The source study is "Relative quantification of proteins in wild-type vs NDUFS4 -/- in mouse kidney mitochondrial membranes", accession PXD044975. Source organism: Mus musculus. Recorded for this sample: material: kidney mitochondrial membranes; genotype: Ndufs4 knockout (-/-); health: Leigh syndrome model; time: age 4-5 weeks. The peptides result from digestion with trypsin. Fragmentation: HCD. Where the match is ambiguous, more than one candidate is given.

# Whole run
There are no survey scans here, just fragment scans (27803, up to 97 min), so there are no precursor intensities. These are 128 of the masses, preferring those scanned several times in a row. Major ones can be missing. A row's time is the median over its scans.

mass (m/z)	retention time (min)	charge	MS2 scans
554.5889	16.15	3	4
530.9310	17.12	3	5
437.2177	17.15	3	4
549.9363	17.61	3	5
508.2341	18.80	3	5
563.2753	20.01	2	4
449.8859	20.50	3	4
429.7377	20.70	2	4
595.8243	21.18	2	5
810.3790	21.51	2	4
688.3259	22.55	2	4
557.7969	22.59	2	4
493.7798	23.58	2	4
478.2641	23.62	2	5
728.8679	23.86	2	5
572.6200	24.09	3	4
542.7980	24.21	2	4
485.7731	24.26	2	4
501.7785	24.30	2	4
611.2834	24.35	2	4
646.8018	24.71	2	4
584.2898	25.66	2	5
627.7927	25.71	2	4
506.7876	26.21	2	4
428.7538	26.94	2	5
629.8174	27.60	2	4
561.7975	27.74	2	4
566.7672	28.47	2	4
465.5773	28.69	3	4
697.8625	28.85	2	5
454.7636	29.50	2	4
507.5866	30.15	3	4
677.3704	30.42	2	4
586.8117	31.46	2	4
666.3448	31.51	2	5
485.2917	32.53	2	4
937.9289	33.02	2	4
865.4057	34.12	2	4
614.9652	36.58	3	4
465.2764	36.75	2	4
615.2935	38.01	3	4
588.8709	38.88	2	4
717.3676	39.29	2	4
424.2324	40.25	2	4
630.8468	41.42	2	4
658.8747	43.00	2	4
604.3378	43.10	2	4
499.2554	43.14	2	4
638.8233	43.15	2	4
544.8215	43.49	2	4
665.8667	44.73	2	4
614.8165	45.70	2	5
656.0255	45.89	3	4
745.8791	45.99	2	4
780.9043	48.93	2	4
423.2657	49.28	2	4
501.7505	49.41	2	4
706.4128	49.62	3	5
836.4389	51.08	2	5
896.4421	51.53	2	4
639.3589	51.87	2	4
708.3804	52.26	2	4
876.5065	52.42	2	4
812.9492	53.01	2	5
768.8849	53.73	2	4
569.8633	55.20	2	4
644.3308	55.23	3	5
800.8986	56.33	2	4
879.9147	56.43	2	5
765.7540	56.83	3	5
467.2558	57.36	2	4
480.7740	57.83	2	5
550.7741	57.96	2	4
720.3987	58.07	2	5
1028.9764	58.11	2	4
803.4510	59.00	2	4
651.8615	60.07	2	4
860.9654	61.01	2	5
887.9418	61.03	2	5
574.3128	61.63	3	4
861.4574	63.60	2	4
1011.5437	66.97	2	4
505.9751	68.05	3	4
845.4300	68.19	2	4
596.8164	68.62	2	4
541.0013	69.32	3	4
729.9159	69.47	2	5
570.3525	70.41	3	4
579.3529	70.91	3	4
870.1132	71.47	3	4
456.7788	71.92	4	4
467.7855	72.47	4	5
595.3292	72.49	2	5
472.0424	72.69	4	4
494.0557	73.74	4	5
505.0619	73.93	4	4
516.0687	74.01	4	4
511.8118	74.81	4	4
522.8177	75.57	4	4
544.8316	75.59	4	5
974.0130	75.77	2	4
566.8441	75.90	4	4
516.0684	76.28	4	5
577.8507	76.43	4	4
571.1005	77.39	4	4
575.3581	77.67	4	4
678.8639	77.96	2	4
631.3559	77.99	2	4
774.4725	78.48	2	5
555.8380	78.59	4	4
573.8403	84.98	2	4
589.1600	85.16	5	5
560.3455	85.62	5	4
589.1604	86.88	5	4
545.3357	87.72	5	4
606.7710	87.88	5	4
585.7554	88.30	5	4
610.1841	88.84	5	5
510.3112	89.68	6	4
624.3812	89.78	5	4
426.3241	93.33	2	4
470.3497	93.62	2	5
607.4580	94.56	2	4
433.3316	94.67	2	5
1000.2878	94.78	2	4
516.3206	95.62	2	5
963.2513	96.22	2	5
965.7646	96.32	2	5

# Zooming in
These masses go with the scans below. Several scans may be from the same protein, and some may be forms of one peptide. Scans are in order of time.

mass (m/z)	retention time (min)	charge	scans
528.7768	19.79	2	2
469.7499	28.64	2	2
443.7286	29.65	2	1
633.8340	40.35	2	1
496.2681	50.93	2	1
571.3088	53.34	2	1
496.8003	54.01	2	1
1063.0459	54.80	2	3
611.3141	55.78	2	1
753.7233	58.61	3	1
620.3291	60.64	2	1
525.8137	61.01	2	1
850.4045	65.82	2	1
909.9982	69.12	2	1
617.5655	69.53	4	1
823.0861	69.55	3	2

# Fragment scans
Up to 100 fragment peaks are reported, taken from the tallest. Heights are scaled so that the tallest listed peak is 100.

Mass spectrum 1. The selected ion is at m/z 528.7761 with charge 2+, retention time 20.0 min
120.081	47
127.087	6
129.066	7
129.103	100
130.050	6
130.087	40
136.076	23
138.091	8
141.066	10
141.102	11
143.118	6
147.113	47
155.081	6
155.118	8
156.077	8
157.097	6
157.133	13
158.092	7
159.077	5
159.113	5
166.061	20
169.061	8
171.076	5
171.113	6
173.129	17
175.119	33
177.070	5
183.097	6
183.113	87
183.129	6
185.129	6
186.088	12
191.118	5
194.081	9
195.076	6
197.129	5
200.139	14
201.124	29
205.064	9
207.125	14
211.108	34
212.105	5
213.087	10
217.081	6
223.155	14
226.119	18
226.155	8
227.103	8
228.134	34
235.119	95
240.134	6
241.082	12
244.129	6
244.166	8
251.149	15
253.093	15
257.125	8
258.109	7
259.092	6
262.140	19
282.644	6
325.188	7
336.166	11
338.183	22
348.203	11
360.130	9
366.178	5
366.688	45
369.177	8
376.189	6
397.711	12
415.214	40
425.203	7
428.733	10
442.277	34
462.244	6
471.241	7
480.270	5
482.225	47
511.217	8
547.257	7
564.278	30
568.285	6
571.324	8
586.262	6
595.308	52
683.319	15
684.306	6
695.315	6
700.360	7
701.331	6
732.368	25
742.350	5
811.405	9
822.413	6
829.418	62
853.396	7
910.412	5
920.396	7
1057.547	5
Explained peaks:
mz,ion
129.103,y1-H2O
829.418,y7
595.308,y5
147.113,y1
482.225,y4
366.688,y6^2
130.087,y1-NH3
415.214,y7^2
211.108,b2-NH3
228.134,b2
732.368,y6
136.076,imm Y
262.140,y2
683.319,internal PHIGYD
200.139,a2
348.203,internal PHI
811.405,y7-H2O
325.188,b3
425.203,y3
462.244,b4
568.285,internal PHIGY
244.129,y2-H2O
Putative peptide: LNPHIGYDK (very high)
Protein: Fumarate hydratase, mitochondrial (Fh, P97807)

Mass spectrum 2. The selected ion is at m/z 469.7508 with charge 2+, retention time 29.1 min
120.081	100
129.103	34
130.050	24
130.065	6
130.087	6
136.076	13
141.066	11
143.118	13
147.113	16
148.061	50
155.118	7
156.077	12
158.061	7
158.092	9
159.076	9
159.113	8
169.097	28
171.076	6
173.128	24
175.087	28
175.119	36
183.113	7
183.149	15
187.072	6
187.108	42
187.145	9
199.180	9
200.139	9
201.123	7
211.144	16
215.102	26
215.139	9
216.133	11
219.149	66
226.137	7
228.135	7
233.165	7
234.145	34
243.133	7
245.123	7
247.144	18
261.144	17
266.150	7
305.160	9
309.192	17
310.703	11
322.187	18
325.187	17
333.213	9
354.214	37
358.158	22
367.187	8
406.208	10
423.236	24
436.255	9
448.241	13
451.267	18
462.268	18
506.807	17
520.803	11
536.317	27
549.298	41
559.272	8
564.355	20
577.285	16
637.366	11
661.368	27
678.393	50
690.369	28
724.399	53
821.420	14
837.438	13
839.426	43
Explained peaks:
mz,ion
120.081,imm F
724.399,y6
839.426,y7
187.108,a2
175.119,y1
536.317,y4
215.102,b2
423.236,y3
322.187,y2
821.420,y7-H2O
637.366,y5
406.208,y3-NH3
158.092,y1-NH3
305.160,y2-NH3
Putative peptide: VDSTLTFR (very high)
Protein: Succinate dehydrogenase [ubiquinone] iron-sulfur subunit, mitochondrial (Sdhb, Q9CQA3)

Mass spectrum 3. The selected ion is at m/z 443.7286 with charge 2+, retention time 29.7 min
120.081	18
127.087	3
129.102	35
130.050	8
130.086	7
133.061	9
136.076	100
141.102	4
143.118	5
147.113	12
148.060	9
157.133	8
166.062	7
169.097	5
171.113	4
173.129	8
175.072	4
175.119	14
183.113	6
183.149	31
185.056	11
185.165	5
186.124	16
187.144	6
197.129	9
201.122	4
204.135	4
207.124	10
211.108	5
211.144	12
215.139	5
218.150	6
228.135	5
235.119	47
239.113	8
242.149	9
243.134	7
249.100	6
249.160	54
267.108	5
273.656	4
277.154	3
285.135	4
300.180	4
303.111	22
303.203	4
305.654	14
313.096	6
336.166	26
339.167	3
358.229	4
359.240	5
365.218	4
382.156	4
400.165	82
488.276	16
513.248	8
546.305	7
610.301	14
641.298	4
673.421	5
Explained peaks:
mz,ion
136.076,imm Y
400.165,y3
249.160,a2
336.166,y3-CH4SO
303.111,y2
305.654,y5^2
610.301,y5
239.113,y2-CH4SO
513.248,y4
546.305,y5-CH4SO
382.156,y3-H2O
273.656,y5-CH4SO^2
277.154,b2
Putative peptide: IYPLPHM[+15.9949] (high)
Protein: Succinate dehydrogenase [ubiquinone] iron-sulfur subunit, mitochondrial (Sdhb, Q9CQA3)

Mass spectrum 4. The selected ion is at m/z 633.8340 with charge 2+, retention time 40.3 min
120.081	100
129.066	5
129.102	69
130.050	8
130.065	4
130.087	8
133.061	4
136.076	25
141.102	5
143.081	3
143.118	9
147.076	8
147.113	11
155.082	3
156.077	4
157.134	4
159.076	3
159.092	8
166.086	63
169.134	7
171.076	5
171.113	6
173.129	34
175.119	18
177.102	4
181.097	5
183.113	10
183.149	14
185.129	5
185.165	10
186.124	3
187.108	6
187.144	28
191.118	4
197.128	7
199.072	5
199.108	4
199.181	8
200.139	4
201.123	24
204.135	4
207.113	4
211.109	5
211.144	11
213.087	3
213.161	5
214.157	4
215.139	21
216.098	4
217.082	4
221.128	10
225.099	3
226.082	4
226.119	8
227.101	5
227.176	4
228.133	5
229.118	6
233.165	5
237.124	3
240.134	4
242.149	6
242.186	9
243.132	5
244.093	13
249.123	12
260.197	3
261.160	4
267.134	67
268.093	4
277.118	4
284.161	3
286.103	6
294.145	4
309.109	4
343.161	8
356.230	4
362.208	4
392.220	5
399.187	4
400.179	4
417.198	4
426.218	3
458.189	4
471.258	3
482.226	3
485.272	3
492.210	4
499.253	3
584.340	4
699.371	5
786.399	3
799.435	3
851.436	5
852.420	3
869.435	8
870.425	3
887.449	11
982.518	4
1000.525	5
Explained peaks:
mz,ion
120.081,imm F
267.134,y2
166.086,y1
249.123,y2-H2O
887.449,b8
242.186,b2
869.435,b8-H2O
343.161,internal NEV
699.371,b6
1000.525,b9
584.340,b5
458.189,internal NEVD
356.230,b3
982.518,b9-H2O
417.198,internal DSTL
362.208,y3-H2O
870.425,b8-NH3
284.161,b5-NH3^2
786.399,b7
471.258,internal KNEV
485.272,b4
Putative peptide: IKNEVDSTLTF (very high)
Protein: Succinate dehydrogenase [ubiquinone] iron-sulfur subunit, mitochondrial (Sdhb, Q9CQA3)

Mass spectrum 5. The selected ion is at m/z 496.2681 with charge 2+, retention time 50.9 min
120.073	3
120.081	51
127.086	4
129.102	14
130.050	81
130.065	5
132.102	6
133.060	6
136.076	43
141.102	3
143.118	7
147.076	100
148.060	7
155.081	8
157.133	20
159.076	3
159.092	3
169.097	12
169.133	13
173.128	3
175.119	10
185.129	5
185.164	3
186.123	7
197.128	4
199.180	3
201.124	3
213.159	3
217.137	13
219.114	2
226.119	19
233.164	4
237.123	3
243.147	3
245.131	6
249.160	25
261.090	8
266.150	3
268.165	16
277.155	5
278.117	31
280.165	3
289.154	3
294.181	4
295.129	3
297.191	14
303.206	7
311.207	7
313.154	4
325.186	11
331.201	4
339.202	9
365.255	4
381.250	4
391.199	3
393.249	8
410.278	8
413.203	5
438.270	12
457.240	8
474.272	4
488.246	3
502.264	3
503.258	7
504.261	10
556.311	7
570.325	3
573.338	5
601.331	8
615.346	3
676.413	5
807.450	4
Explained peaks:
mz,ion
147.076,y1
130.050,y1-NH3
136.076,imm Y
278.117,y2
249.160,a2
226.119,internal GPA
268.165,internal LGP
217.137,internal LM-CO
169.097,internal PA
325.186,internal GPAV
339.202,internal LGPA
155.081,internal GP
261.090,y2-NH3
601.331,b6
245.131,internal LM
277.155,b2
573.338,a6
474.272,a5
127.086,internal GP-CO
381.250,internal PAVL
213.159,internal VL
141.102,internal PA-CO
185.164,internal VL-CO
391.199,y3
502.264,b5
Putative peptide: YLGPAVLMQ (very high)
Protein: Succinate dehydrogenase [ubiquinone] iron-sulfur subunit, mitochondrial (Sdhb, Q9CQA3)

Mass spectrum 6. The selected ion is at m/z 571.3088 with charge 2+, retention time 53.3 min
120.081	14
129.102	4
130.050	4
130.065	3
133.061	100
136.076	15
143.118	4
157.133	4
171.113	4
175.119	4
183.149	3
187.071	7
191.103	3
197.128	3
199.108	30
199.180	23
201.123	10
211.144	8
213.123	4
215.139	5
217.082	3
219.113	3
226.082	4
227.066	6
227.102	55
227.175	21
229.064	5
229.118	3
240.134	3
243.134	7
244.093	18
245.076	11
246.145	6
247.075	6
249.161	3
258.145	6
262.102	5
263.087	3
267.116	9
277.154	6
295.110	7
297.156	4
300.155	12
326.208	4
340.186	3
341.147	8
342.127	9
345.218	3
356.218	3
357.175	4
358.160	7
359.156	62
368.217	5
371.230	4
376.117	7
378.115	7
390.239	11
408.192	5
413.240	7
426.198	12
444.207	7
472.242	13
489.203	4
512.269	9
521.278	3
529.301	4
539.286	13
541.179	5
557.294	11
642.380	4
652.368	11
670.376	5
Explained peaks:
mz,ion
133.061,y1
359.156,y3
227.102,internal PE
199.108,internal PE-CO
199.180,internal LI-CO
227.175,internal LI
244.093,y2-H2O
539.286,b6-H2O
472.242,y4
426.198,b5-H2O
300.155,internal LGE
652.368,b7-H2O
245.076,y2-NH3
557.294,b6
342.127,y3-NH3
211.144,internal LP
341.147,y3-H2O
187.071,internal GE
413.240,internal LGEL
243.134,internal EL
444.207,b5
258.145,b3
670.376,b7
215.139,internal EL-CO
262.102,y2
529.301,a6
143.118,internal GL-CO
171.113,internal GL
297.156,b4-H2O
357.175,internal GLGE
642.380,a7
240.134,b3-H2O
340.186,internal LPE
356.218,internal ELI
183.149,internal LP-CO
Putative peptide: SGLGELILPEN (very high)
Protein: Fumarate hydratase, mitochondrial (Fh, P97807)

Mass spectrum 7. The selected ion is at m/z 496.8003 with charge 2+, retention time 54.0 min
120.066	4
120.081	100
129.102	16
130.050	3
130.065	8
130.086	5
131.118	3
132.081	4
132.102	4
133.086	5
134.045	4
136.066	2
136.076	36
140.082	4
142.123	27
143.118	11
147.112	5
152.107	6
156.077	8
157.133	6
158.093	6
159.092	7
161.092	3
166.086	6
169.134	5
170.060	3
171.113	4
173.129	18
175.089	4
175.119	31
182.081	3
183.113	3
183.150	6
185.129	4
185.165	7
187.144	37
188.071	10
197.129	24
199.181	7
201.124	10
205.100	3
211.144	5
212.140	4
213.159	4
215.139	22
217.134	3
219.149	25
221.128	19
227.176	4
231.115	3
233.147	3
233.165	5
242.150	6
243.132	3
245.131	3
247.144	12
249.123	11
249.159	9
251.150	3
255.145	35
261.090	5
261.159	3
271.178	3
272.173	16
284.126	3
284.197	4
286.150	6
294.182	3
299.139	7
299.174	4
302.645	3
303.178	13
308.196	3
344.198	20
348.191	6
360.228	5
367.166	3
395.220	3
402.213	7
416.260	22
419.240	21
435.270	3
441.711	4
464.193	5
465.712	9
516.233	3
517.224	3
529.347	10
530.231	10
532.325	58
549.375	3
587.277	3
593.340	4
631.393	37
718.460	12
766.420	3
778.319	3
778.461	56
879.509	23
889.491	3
Explained peaks:
mz,ion
120.081,imm F
532.325,y4
778.461,y6
187.144,a2
631.393,y5
255.145,y2-NH3
175.119,y1
219.149,internal FV-CO
197.129,b2-H2O
879.509,y7
215.139,b2
419.240,y3
344.198,b3-H2O
221.128,internal TF-CO
272.173,y2
247.144,internal FV
249.123,internal TF
185.165,internal VL-CO
402.213,y3-NH3
158.093,y1-NH3
348.191,internal TFV
360.228,internal FVL
233.165,internal LF-CO
213.159,internal VL
231.115,internal TF-H2O
217.134,internal FP-CO
245.131,internal FP
261.159,internal LF
Putative peptide: ITFVLFPR (very high)
Protein: Actin-related protein 2/3 complex subunit 2 (Arpc2, Q9CVB6)

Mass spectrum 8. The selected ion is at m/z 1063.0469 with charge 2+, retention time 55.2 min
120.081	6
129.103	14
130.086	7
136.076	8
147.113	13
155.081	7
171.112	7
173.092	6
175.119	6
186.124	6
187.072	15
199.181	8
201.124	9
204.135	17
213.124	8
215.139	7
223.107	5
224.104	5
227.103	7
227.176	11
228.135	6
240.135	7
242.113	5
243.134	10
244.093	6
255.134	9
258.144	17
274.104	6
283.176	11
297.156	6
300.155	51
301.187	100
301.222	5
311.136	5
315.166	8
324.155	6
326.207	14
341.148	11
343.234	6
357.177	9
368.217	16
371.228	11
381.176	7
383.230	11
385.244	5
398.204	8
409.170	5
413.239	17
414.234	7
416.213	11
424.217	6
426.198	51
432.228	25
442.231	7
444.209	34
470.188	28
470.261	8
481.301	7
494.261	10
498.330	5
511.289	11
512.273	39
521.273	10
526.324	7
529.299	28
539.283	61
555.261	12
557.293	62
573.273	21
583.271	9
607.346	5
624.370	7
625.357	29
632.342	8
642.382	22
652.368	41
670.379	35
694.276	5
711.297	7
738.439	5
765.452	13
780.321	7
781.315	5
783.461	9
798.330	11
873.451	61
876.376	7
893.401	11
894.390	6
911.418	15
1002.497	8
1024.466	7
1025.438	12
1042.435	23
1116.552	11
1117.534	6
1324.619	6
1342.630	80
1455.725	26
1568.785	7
Compared with scan 6, the neutral mass is about 983.48 Da heavier. Shared peaks include that scan's b3, b5, b6 and b7. Moved by the same mass: that scan's y3 to 1342.630 (y13 here), y4 to 1455.725 (y14 here).
Explained peaks:
mz,ion
301.187,y3
1342.630,y13
557.293,b6
539.283,b6-H2O
873.451,y9
300.155,internal LGE
426.198,b5-H2O
652.368,b7-H2O
670.379,b7
444.209,b5
470.188,internal PENE
529.299,a6
1455.725,y14
432.228,y4
642.382,a7
573.273,internal PGSSIM
258.144,b3
413.239,internal LGEL
204.135,y2
187.072,internal GE
129.103,y1-H2O
147.113,y1
765.452,b8-H2O
227.176,internal LI
416.213,a5
341.148,internal PEN
283.176,y3-H2O
243.134,internal EL
357.177,internal GLGE
783.461,b8
201.124,internal SI
315.166,b4
632.342,y6
199.181,internal LI-CO
1002.497,y10
155.081,internal PG
442.231,internal PGSSI
215.139,internal EL-CO
227.103,internal PE
240.135,b3-H2O
130.086,y1-NH3
171.112,internal GL
244.093,internal EN
1324.619,y13-H2O
228.135,internal GLG
297.156,b4-H2O
186.124,y2-H2O
242.113,internal PGS
224.104,internal PGS-H2O
Putative peptide: SGLGELILPENEPGSSIMPGK (very high)
Protein: Fumarate hydratase, mitochondrial (Fh, P97807)

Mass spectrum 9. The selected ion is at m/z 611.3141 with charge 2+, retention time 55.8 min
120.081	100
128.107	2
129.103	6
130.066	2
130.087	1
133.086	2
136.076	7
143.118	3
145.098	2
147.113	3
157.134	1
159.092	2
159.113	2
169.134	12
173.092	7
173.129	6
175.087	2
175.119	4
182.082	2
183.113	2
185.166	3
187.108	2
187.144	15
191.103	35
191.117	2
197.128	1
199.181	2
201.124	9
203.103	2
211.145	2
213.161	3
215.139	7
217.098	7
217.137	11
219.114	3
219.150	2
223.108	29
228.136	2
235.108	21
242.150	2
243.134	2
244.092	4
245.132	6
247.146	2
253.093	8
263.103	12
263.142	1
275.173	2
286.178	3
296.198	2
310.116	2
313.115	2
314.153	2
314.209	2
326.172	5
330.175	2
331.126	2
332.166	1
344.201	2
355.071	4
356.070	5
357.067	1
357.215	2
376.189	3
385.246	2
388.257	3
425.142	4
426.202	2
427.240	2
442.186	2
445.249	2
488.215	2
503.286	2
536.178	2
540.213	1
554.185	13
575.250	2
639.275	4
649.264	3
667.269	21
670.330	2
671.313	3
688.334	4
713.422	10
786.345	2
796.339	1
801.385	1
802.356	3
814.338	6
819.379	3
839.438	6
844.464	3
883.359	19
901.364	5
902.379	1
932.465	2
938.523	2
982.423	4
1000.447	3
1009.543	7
Explained peaks:
mz,ion
191.103,y2
217.137,a2
173.092,y2-H2O
245.132,b2
688.334,b6
671.313,b6-NH3
802.356,b7-NH3
819.379,b7
670.330,b6-H2O
575.250,b5
488.215,b4
932.465,b8
385.246,y4-H2O
Putative peptide: LMNESLMLVTA (high)
Protein: Fumarate hydratase, mitochondrial (Fh, P97807)

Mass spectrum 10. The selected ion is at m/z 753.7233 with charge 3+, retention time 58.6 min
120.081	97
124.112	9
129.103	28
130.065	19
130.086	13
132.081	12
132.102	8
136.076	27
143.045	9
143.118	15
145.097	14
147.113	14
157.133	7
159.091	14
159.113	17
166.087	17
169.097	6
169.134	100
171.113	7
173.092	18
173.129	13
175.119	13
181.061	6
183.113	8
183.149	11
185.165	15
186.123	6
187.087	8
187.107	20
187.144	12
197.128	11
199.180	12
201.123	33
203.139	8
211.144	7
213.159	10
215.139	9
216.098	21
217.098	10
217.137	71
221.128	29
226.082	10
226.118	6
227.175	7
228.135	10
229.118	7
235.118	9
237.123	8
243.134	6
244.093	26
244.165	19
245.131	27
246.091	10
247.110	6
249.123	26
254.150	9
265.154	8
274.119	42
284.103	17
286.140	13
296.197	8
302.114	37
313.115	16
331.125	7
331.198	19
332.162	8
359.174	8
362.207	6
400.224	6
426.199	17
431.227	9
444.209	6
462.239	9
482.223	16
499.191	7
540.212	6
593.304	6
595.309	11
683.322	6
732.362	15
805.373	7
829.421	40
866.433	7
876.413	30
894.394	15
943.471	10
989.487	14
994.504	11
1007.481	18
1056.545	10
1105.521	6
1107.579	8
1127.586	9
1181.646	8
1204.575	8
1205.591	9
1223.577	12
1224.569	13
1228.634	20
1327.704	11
Relative to scan 1, the neutral mass is about 1202.61 Da heavier. Shared peaks include that scan's y1, y4, y5, y6 and y7.
Explained peaks:
mz,ion
217.137,a2
829.421,y7
129.103,y1-H2O
245.131,b2
136.076,imm Y
1228.634,y11
482.223,y4
732.362,y6
147.113,y1
130.086,y1-NH3
595.309,y5
1327.704,y12
943.471,y8
1056.545,y9
1127.586,y10
359.174,b3
Putative peptide: LMNESLMLVTALNPHIGYDK (very high)
Protein: Fumarate hydratase, mitochondrial (Fh, P97807)

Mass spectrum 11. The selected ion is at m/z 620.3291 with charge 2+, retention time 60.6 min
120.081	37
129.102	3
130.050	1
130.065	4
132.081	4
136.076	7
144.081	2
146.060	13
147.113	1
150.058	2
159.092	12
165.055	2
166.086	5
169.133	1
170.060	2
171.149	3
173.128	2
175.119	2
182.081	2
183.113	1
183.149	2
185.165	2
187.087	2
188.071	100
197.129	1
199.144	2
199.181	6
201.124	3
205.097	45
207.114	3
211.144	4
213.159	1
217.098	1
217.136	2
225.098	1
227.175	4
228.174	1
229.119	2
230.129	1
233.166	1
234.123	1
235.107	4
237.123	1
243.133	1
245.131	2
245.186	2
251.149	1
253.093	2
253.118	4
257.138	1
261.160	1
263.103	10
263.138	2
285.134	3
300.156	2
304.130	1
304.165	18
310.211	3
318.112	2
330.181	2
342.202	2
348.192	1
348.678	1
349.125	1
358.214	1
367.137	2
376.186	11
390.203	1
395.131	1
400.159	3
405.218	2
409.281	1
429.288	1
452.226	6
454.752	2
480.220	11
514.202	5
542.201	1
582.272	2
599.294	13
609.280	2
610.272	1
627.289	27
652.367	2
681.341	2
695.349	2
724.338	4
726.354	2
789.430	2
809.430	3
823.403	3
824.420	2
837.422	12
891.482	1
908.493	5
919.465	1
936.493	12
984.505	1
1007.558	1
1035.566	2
Explained peaks:
mz,ion
205.097,y1
120.081,imm F
627.289,b5
304.165,y2
599.294,a5
159.092,imm W
936.493,b8
837.422,b7
480.220,b4
452.226,a4
514.202,internal NDHF
908.493,a8
724.338,b6
400.159,internal DHF
310.211,internal PLV
809.430,a7
187.087,y1-H2O
367.137,internal NDH
1035.566,b9
609.280,b5-H2O
358.214,internal FPL
919.465,b8-NH3
409.281,internal PLVV
Putative peptide: LNDHFPLVVW (very high)
Protein: Fumarate hydratase, mitochondrial (Fh, P97807)

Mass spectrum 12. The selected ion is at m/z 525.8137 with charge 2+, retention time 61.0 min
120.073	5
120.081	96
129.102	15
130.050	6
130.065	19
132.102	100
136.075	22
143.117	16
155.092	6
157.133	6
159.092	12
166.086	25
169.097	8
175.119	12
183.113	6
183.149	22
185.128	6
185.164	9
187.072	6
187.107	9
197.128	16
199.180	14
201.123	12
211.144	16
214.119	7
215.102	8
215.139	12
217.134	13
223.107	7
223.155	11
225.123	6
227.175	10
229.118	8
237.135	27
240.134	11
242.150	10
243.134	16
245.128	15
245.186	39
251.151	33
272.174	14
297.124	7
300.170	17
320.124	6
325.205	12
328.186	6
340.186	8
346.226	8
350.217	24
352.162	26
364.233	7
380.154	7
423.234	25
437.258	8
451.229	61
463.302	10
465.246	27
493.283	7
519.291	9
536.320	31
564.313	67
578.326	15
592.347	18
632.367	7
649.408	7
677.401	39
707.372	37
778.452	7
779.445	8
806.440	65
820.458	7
Explained peaks:
mz,ion
132.102,y1
465.246,b4
578.326,b5
187.107,a2
215.102,b2
820.458,b7
328.186,b3
Putative peptide: VDIHLLEVL (moderate)
Protein: Glutathione S-transferase A1 (Gsta1, P13745), if the peptide is right

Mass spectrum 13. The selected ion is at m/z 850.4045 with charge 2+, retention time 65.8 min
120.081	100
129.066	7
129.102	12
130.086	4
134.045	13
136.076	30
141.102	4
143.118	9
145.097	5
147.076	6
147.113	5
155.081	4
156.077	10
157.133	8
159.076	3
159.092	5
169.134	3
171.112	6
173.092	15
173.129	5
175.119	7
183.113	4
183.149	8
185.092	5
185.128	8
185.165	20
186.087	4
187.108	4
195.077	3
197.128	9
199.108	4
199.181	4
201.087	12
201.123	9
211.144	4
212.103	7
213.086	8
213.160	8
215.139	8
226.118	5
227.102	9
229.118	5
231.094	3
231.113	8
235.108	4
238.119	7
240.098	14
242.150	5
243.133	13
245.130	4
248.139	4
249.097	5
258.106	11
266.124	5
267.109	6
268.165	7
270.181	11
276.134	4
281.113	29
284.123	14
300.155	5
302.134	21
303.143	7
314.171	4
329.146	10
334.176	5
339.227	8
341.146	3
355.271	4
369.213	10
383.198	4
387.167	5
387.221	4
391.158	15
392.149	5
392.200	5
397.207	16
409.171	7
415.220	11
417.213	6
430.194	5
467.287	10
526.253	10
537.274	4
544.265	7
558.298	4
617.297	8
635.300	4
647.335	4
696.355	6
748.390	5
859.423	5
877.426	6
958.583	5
Explained peaks:
mz,ion
120.081,imm F
136.076,imm Y
281.113,y2
302.134,b3
397.207,b4-H2O
391.158,y3-H2O
284.123,b3-H2O
134.045,y1
415.220,b4
329.146,internal AEQ
526.253,b5-H2O
213.086,b2-H2O
544.265,b5
409.171,y3
877.426,b8
696.355,b7-H2O
430.194,internal TAEQ
859.423,b8-H2O
392.149,y3-NH3
300.155,internal ELG
334.176,internal LGY
314.171,internal AIE
387.221,a4
231.094,b2
Putative peptide: ETAIELGYLTAEQFD (very high)
Protein: Fumarate hydratase, mitochondrial (Fh, P97807)

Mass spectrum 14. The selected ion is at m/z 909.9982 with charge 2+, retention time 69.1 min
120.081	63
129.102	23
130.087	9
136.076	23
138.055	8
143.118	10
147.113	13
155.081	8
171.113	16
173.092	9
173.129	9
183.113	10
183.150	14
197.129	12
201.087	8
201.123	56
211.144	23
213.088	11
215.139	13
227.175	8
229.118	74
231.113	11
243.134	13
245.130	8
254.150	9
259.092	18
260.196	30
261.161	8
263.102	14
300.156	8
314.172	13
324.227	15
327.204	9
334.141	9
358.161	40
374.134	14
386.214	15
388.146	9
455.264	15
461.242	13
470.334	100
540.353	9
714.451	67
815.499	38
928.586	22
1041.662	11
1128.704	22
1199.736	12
Explained peaks:
mz,ion
470.334,y4
229.118,b2
714.451,y6
120.081,imm F
201.123,a2
358.161,b3
815.499,y7
260.196,y2
129.102,y1-H2O
211.144,internal PL
928.586,y8
1128.704,y10
259.092,internal EE
324.227,internal PLL
455.264,internal PFPL
183.150,internal PL-CO
263.102,internal FD
147.113,y1
215.139,internal LT
1199.736,y11
197.129,internal LT-H2O
1041.662,y9
334.141,internal FDA
130.087,y1-NH3
245.130,internal PF
227.175,internal LL
Putative peptide: VEEFDASLLTPFPLLK (very high)
Protein: Glutathione S-transferase A1 (Gsta1, P13745)

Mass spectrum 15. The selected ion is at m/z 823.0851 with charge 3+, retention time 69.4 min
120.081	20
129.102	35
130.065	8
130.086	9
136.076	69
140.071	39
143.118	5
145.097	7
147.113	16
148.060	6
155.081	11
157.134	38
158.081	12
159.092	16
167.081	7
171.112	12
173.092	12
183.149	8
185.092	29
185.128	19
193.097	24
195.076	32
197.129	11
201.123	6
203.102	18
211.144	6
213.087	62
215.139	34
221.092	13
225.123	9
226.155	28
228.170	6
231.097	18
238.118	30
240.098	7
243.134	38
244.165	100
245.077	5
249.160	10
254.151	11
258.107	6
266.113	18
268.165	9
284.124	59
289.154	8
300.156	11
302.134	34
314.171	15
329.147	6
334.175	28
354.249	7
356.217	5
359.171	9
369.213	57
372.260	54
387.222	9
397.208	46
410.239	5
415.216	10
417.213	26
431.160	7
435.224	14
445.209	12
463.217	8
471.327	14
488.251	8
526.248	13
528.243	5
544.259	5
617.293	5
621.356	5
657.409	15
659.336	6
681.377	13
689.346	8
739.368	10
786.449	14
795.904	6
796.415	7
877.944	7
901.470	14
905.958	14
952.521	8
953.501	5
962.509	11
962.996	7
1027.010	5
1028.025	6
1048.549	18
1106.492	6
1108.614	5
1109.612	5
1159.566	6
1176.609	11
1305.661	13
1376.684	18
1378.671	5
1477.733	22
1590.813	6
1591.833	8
Compared with scan 13, this peptide measures about 767.44 Da heavier. Recurring here: that scan's b2, b3, b4 and b5. Shifted by that mass: scan 13's y1 to 901.470 (y7 here), y2 to 1048.549 (y8 here), y3 to 1176.609 (y9 here).
Explained peaks:
mz,ion
244.165,y2
136.076,imm Y
213.087,b2-H2O
284.124,b3-H2O
372.260,y3
397.208,b4-H2O
243.134,internal IE
157.134,internal AI-CO
129.102,y1-H2O
302.134,b3
215.139,internal LT
226.155,y2-H2O
334.175,internal LGY
193.097,internal GY-CO
1477.733,y12
120.081,imm F
185.128,internal AI
231.097,b2
1376.684,y11
1048.549,y8
203.102,a2
147.113,y1
159.092,imm W
314.171,internal AIE
657.409,y5
435.224,internal GYLT
905.958,y15^2
471.327,y4
786.449,y6
901.470,y7
1305.661,y10
526.248,b5-H2O
221.092,internal GY
171.112,internal LG
173.092,internal TA
1176.609,y9
962.509,y16^2
300.156,internal ELG
155.081,internal TA-H2O
197.129,internal LT-H2O
415.216,b4
739.368,y12^2
387.222,a4
225.123,internal IE-H2O
130.086,y1-NH3
463.217,internal ELGY
240.098,internal EQ-H2O
145.097,internal TA-CO
354.249,y3-H2O
795.904,y13^2
329.147,internal AEQ
258.107,internal EQ
1590.813,y13
1159.566,y9-NH3
228.170,internal VK
143.118,internal LG-CO
544.259,b5
1027.010,y17^2
356.217,internal IEL
953.501,y16-H2O^2
245.077,internal DE
Putative peptide: ETAIELGYLTAEQFDEWVKPK (very high)
Protein: Fumarate hydratase, mitochondrial (Fh, P97807)

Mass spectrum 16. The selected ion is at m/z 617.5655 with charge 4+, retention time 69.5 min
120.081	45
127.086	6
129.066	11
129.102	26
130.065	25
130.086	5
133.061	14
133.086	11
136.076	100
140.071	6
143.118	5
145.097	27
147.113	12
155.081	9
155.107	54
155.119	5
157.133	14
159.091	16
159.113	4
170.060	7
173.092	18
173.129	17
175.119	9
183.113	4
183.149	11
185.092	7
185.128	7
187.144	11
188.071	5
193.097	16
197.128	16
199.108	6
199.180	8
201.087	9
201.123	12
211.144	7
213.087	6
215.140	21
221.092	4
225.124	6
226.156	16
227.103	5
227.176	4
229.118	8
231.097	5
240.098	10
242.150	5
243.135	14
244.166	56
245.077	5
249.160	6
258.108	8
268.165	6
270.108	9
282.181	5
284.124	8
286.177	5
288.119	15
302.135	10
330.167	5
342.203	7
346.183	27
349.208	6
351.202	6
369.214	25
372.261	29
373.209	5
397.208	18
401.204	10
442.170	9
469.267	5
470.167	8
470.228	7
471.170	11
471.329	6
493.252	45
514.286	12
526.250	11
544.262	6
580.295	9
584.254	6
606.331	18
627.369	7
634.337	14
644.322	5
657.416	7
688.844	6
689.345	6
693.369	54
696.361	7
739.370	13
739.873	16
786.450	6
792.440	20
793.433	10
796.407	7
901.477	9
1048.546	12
Same neutral mass as scan 15, in a different charge state and at about the same time. Shared peaks include scan 15's y1, y2, y3, y4, y6, y7, y8 and y12^2.
Explained peaks:
mz,ion
136.076,imm Y
244.166,y2
493.252,y12^3
120.081,imm F
372.261,y3
129.102,y1-H2O
397.208,b4-H2O
226.156,y2-H2O
159.091,imm W
739.873,y12^2 iso1
739.370,y12^2
1048.546,y8
147.113,y1
526.250,b5-H2O
302.135,b3
901.477,y7
580.295,y9-NH3^2
284.124,b3-H2O
696.361,b7-H2O
213.087,b2-H2O
689.345,y11^2 iso1
268.165,internal TAI-H2O
471.329,y4
688.844,y11^2
786.450,y6
544.262,b5
130.086,y1-NH3
644.322,y10-H2O^2
231.097,b2
286.177,internal TAI
Putative peptide: ETAIELGYLTAEQFDEWVKPK (very high)
Protein: Fumarate hydratase, mitochondrial (Fh, P97807)

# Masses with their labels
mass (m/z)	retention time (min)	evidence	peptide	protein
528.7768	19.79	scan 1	LNPHIGYDK	Fh
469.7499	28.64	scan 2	VDSTLTFR	Sdhb
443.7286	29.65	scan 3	IYPLPHM[+15.9949]	Sdhb
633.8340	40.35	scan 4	IKNEVDSTLTF	Sdhb
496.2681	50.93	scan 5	YLGPAVLMQ	Sdhb
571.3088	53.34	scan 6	SGLGELILPEN	Fh
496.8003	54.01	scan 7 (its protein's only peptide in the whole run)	ITFVLFPR	Arpc2 (rests on one peptide)
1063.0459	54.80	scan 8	SGLGELILPENEPGSSIMPGK	Fh
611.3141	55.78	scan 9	LMNESLMLVTA	Fh
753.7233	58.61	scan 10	LMNESLMLVTALNPHIGYDK	Fh
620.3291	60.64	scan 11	LNDHFPLVVW	Fh
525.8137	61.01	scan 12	VDIHLLEVL (uncertain)	Gsta1, if the peptide is right
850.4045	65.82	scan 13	ETAIELGYLTAEQFD	Fh
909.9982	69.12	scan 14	VEEFDASLLTPFPLLK	Gsta1
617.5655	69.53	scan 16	ETAIELGYLTAEQFDEWVKPK	Fh
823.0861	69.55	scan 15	ETAIELGYLTAEQFDEWVKPK	Fh

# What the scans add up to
- Scans 1, 6, 8, 9, 10, 11, 13, 15 and 16: 8 peptides of Fumarate hydratase, mitochondrial (Fh, P97807). These scans cover residues 129-138, 348-368, 445-464 and 481-501 of its 507 residues.
- Scans 2, 3, 4 and 5: 4 peptides of Succinate dehydrogenase [ubiquinone] iron-sulfur subunit, mitochondrial (Sdhb, Q9CQA3). These scans cover residues 81-92, 129-135 and 208-216 of its 282 residues.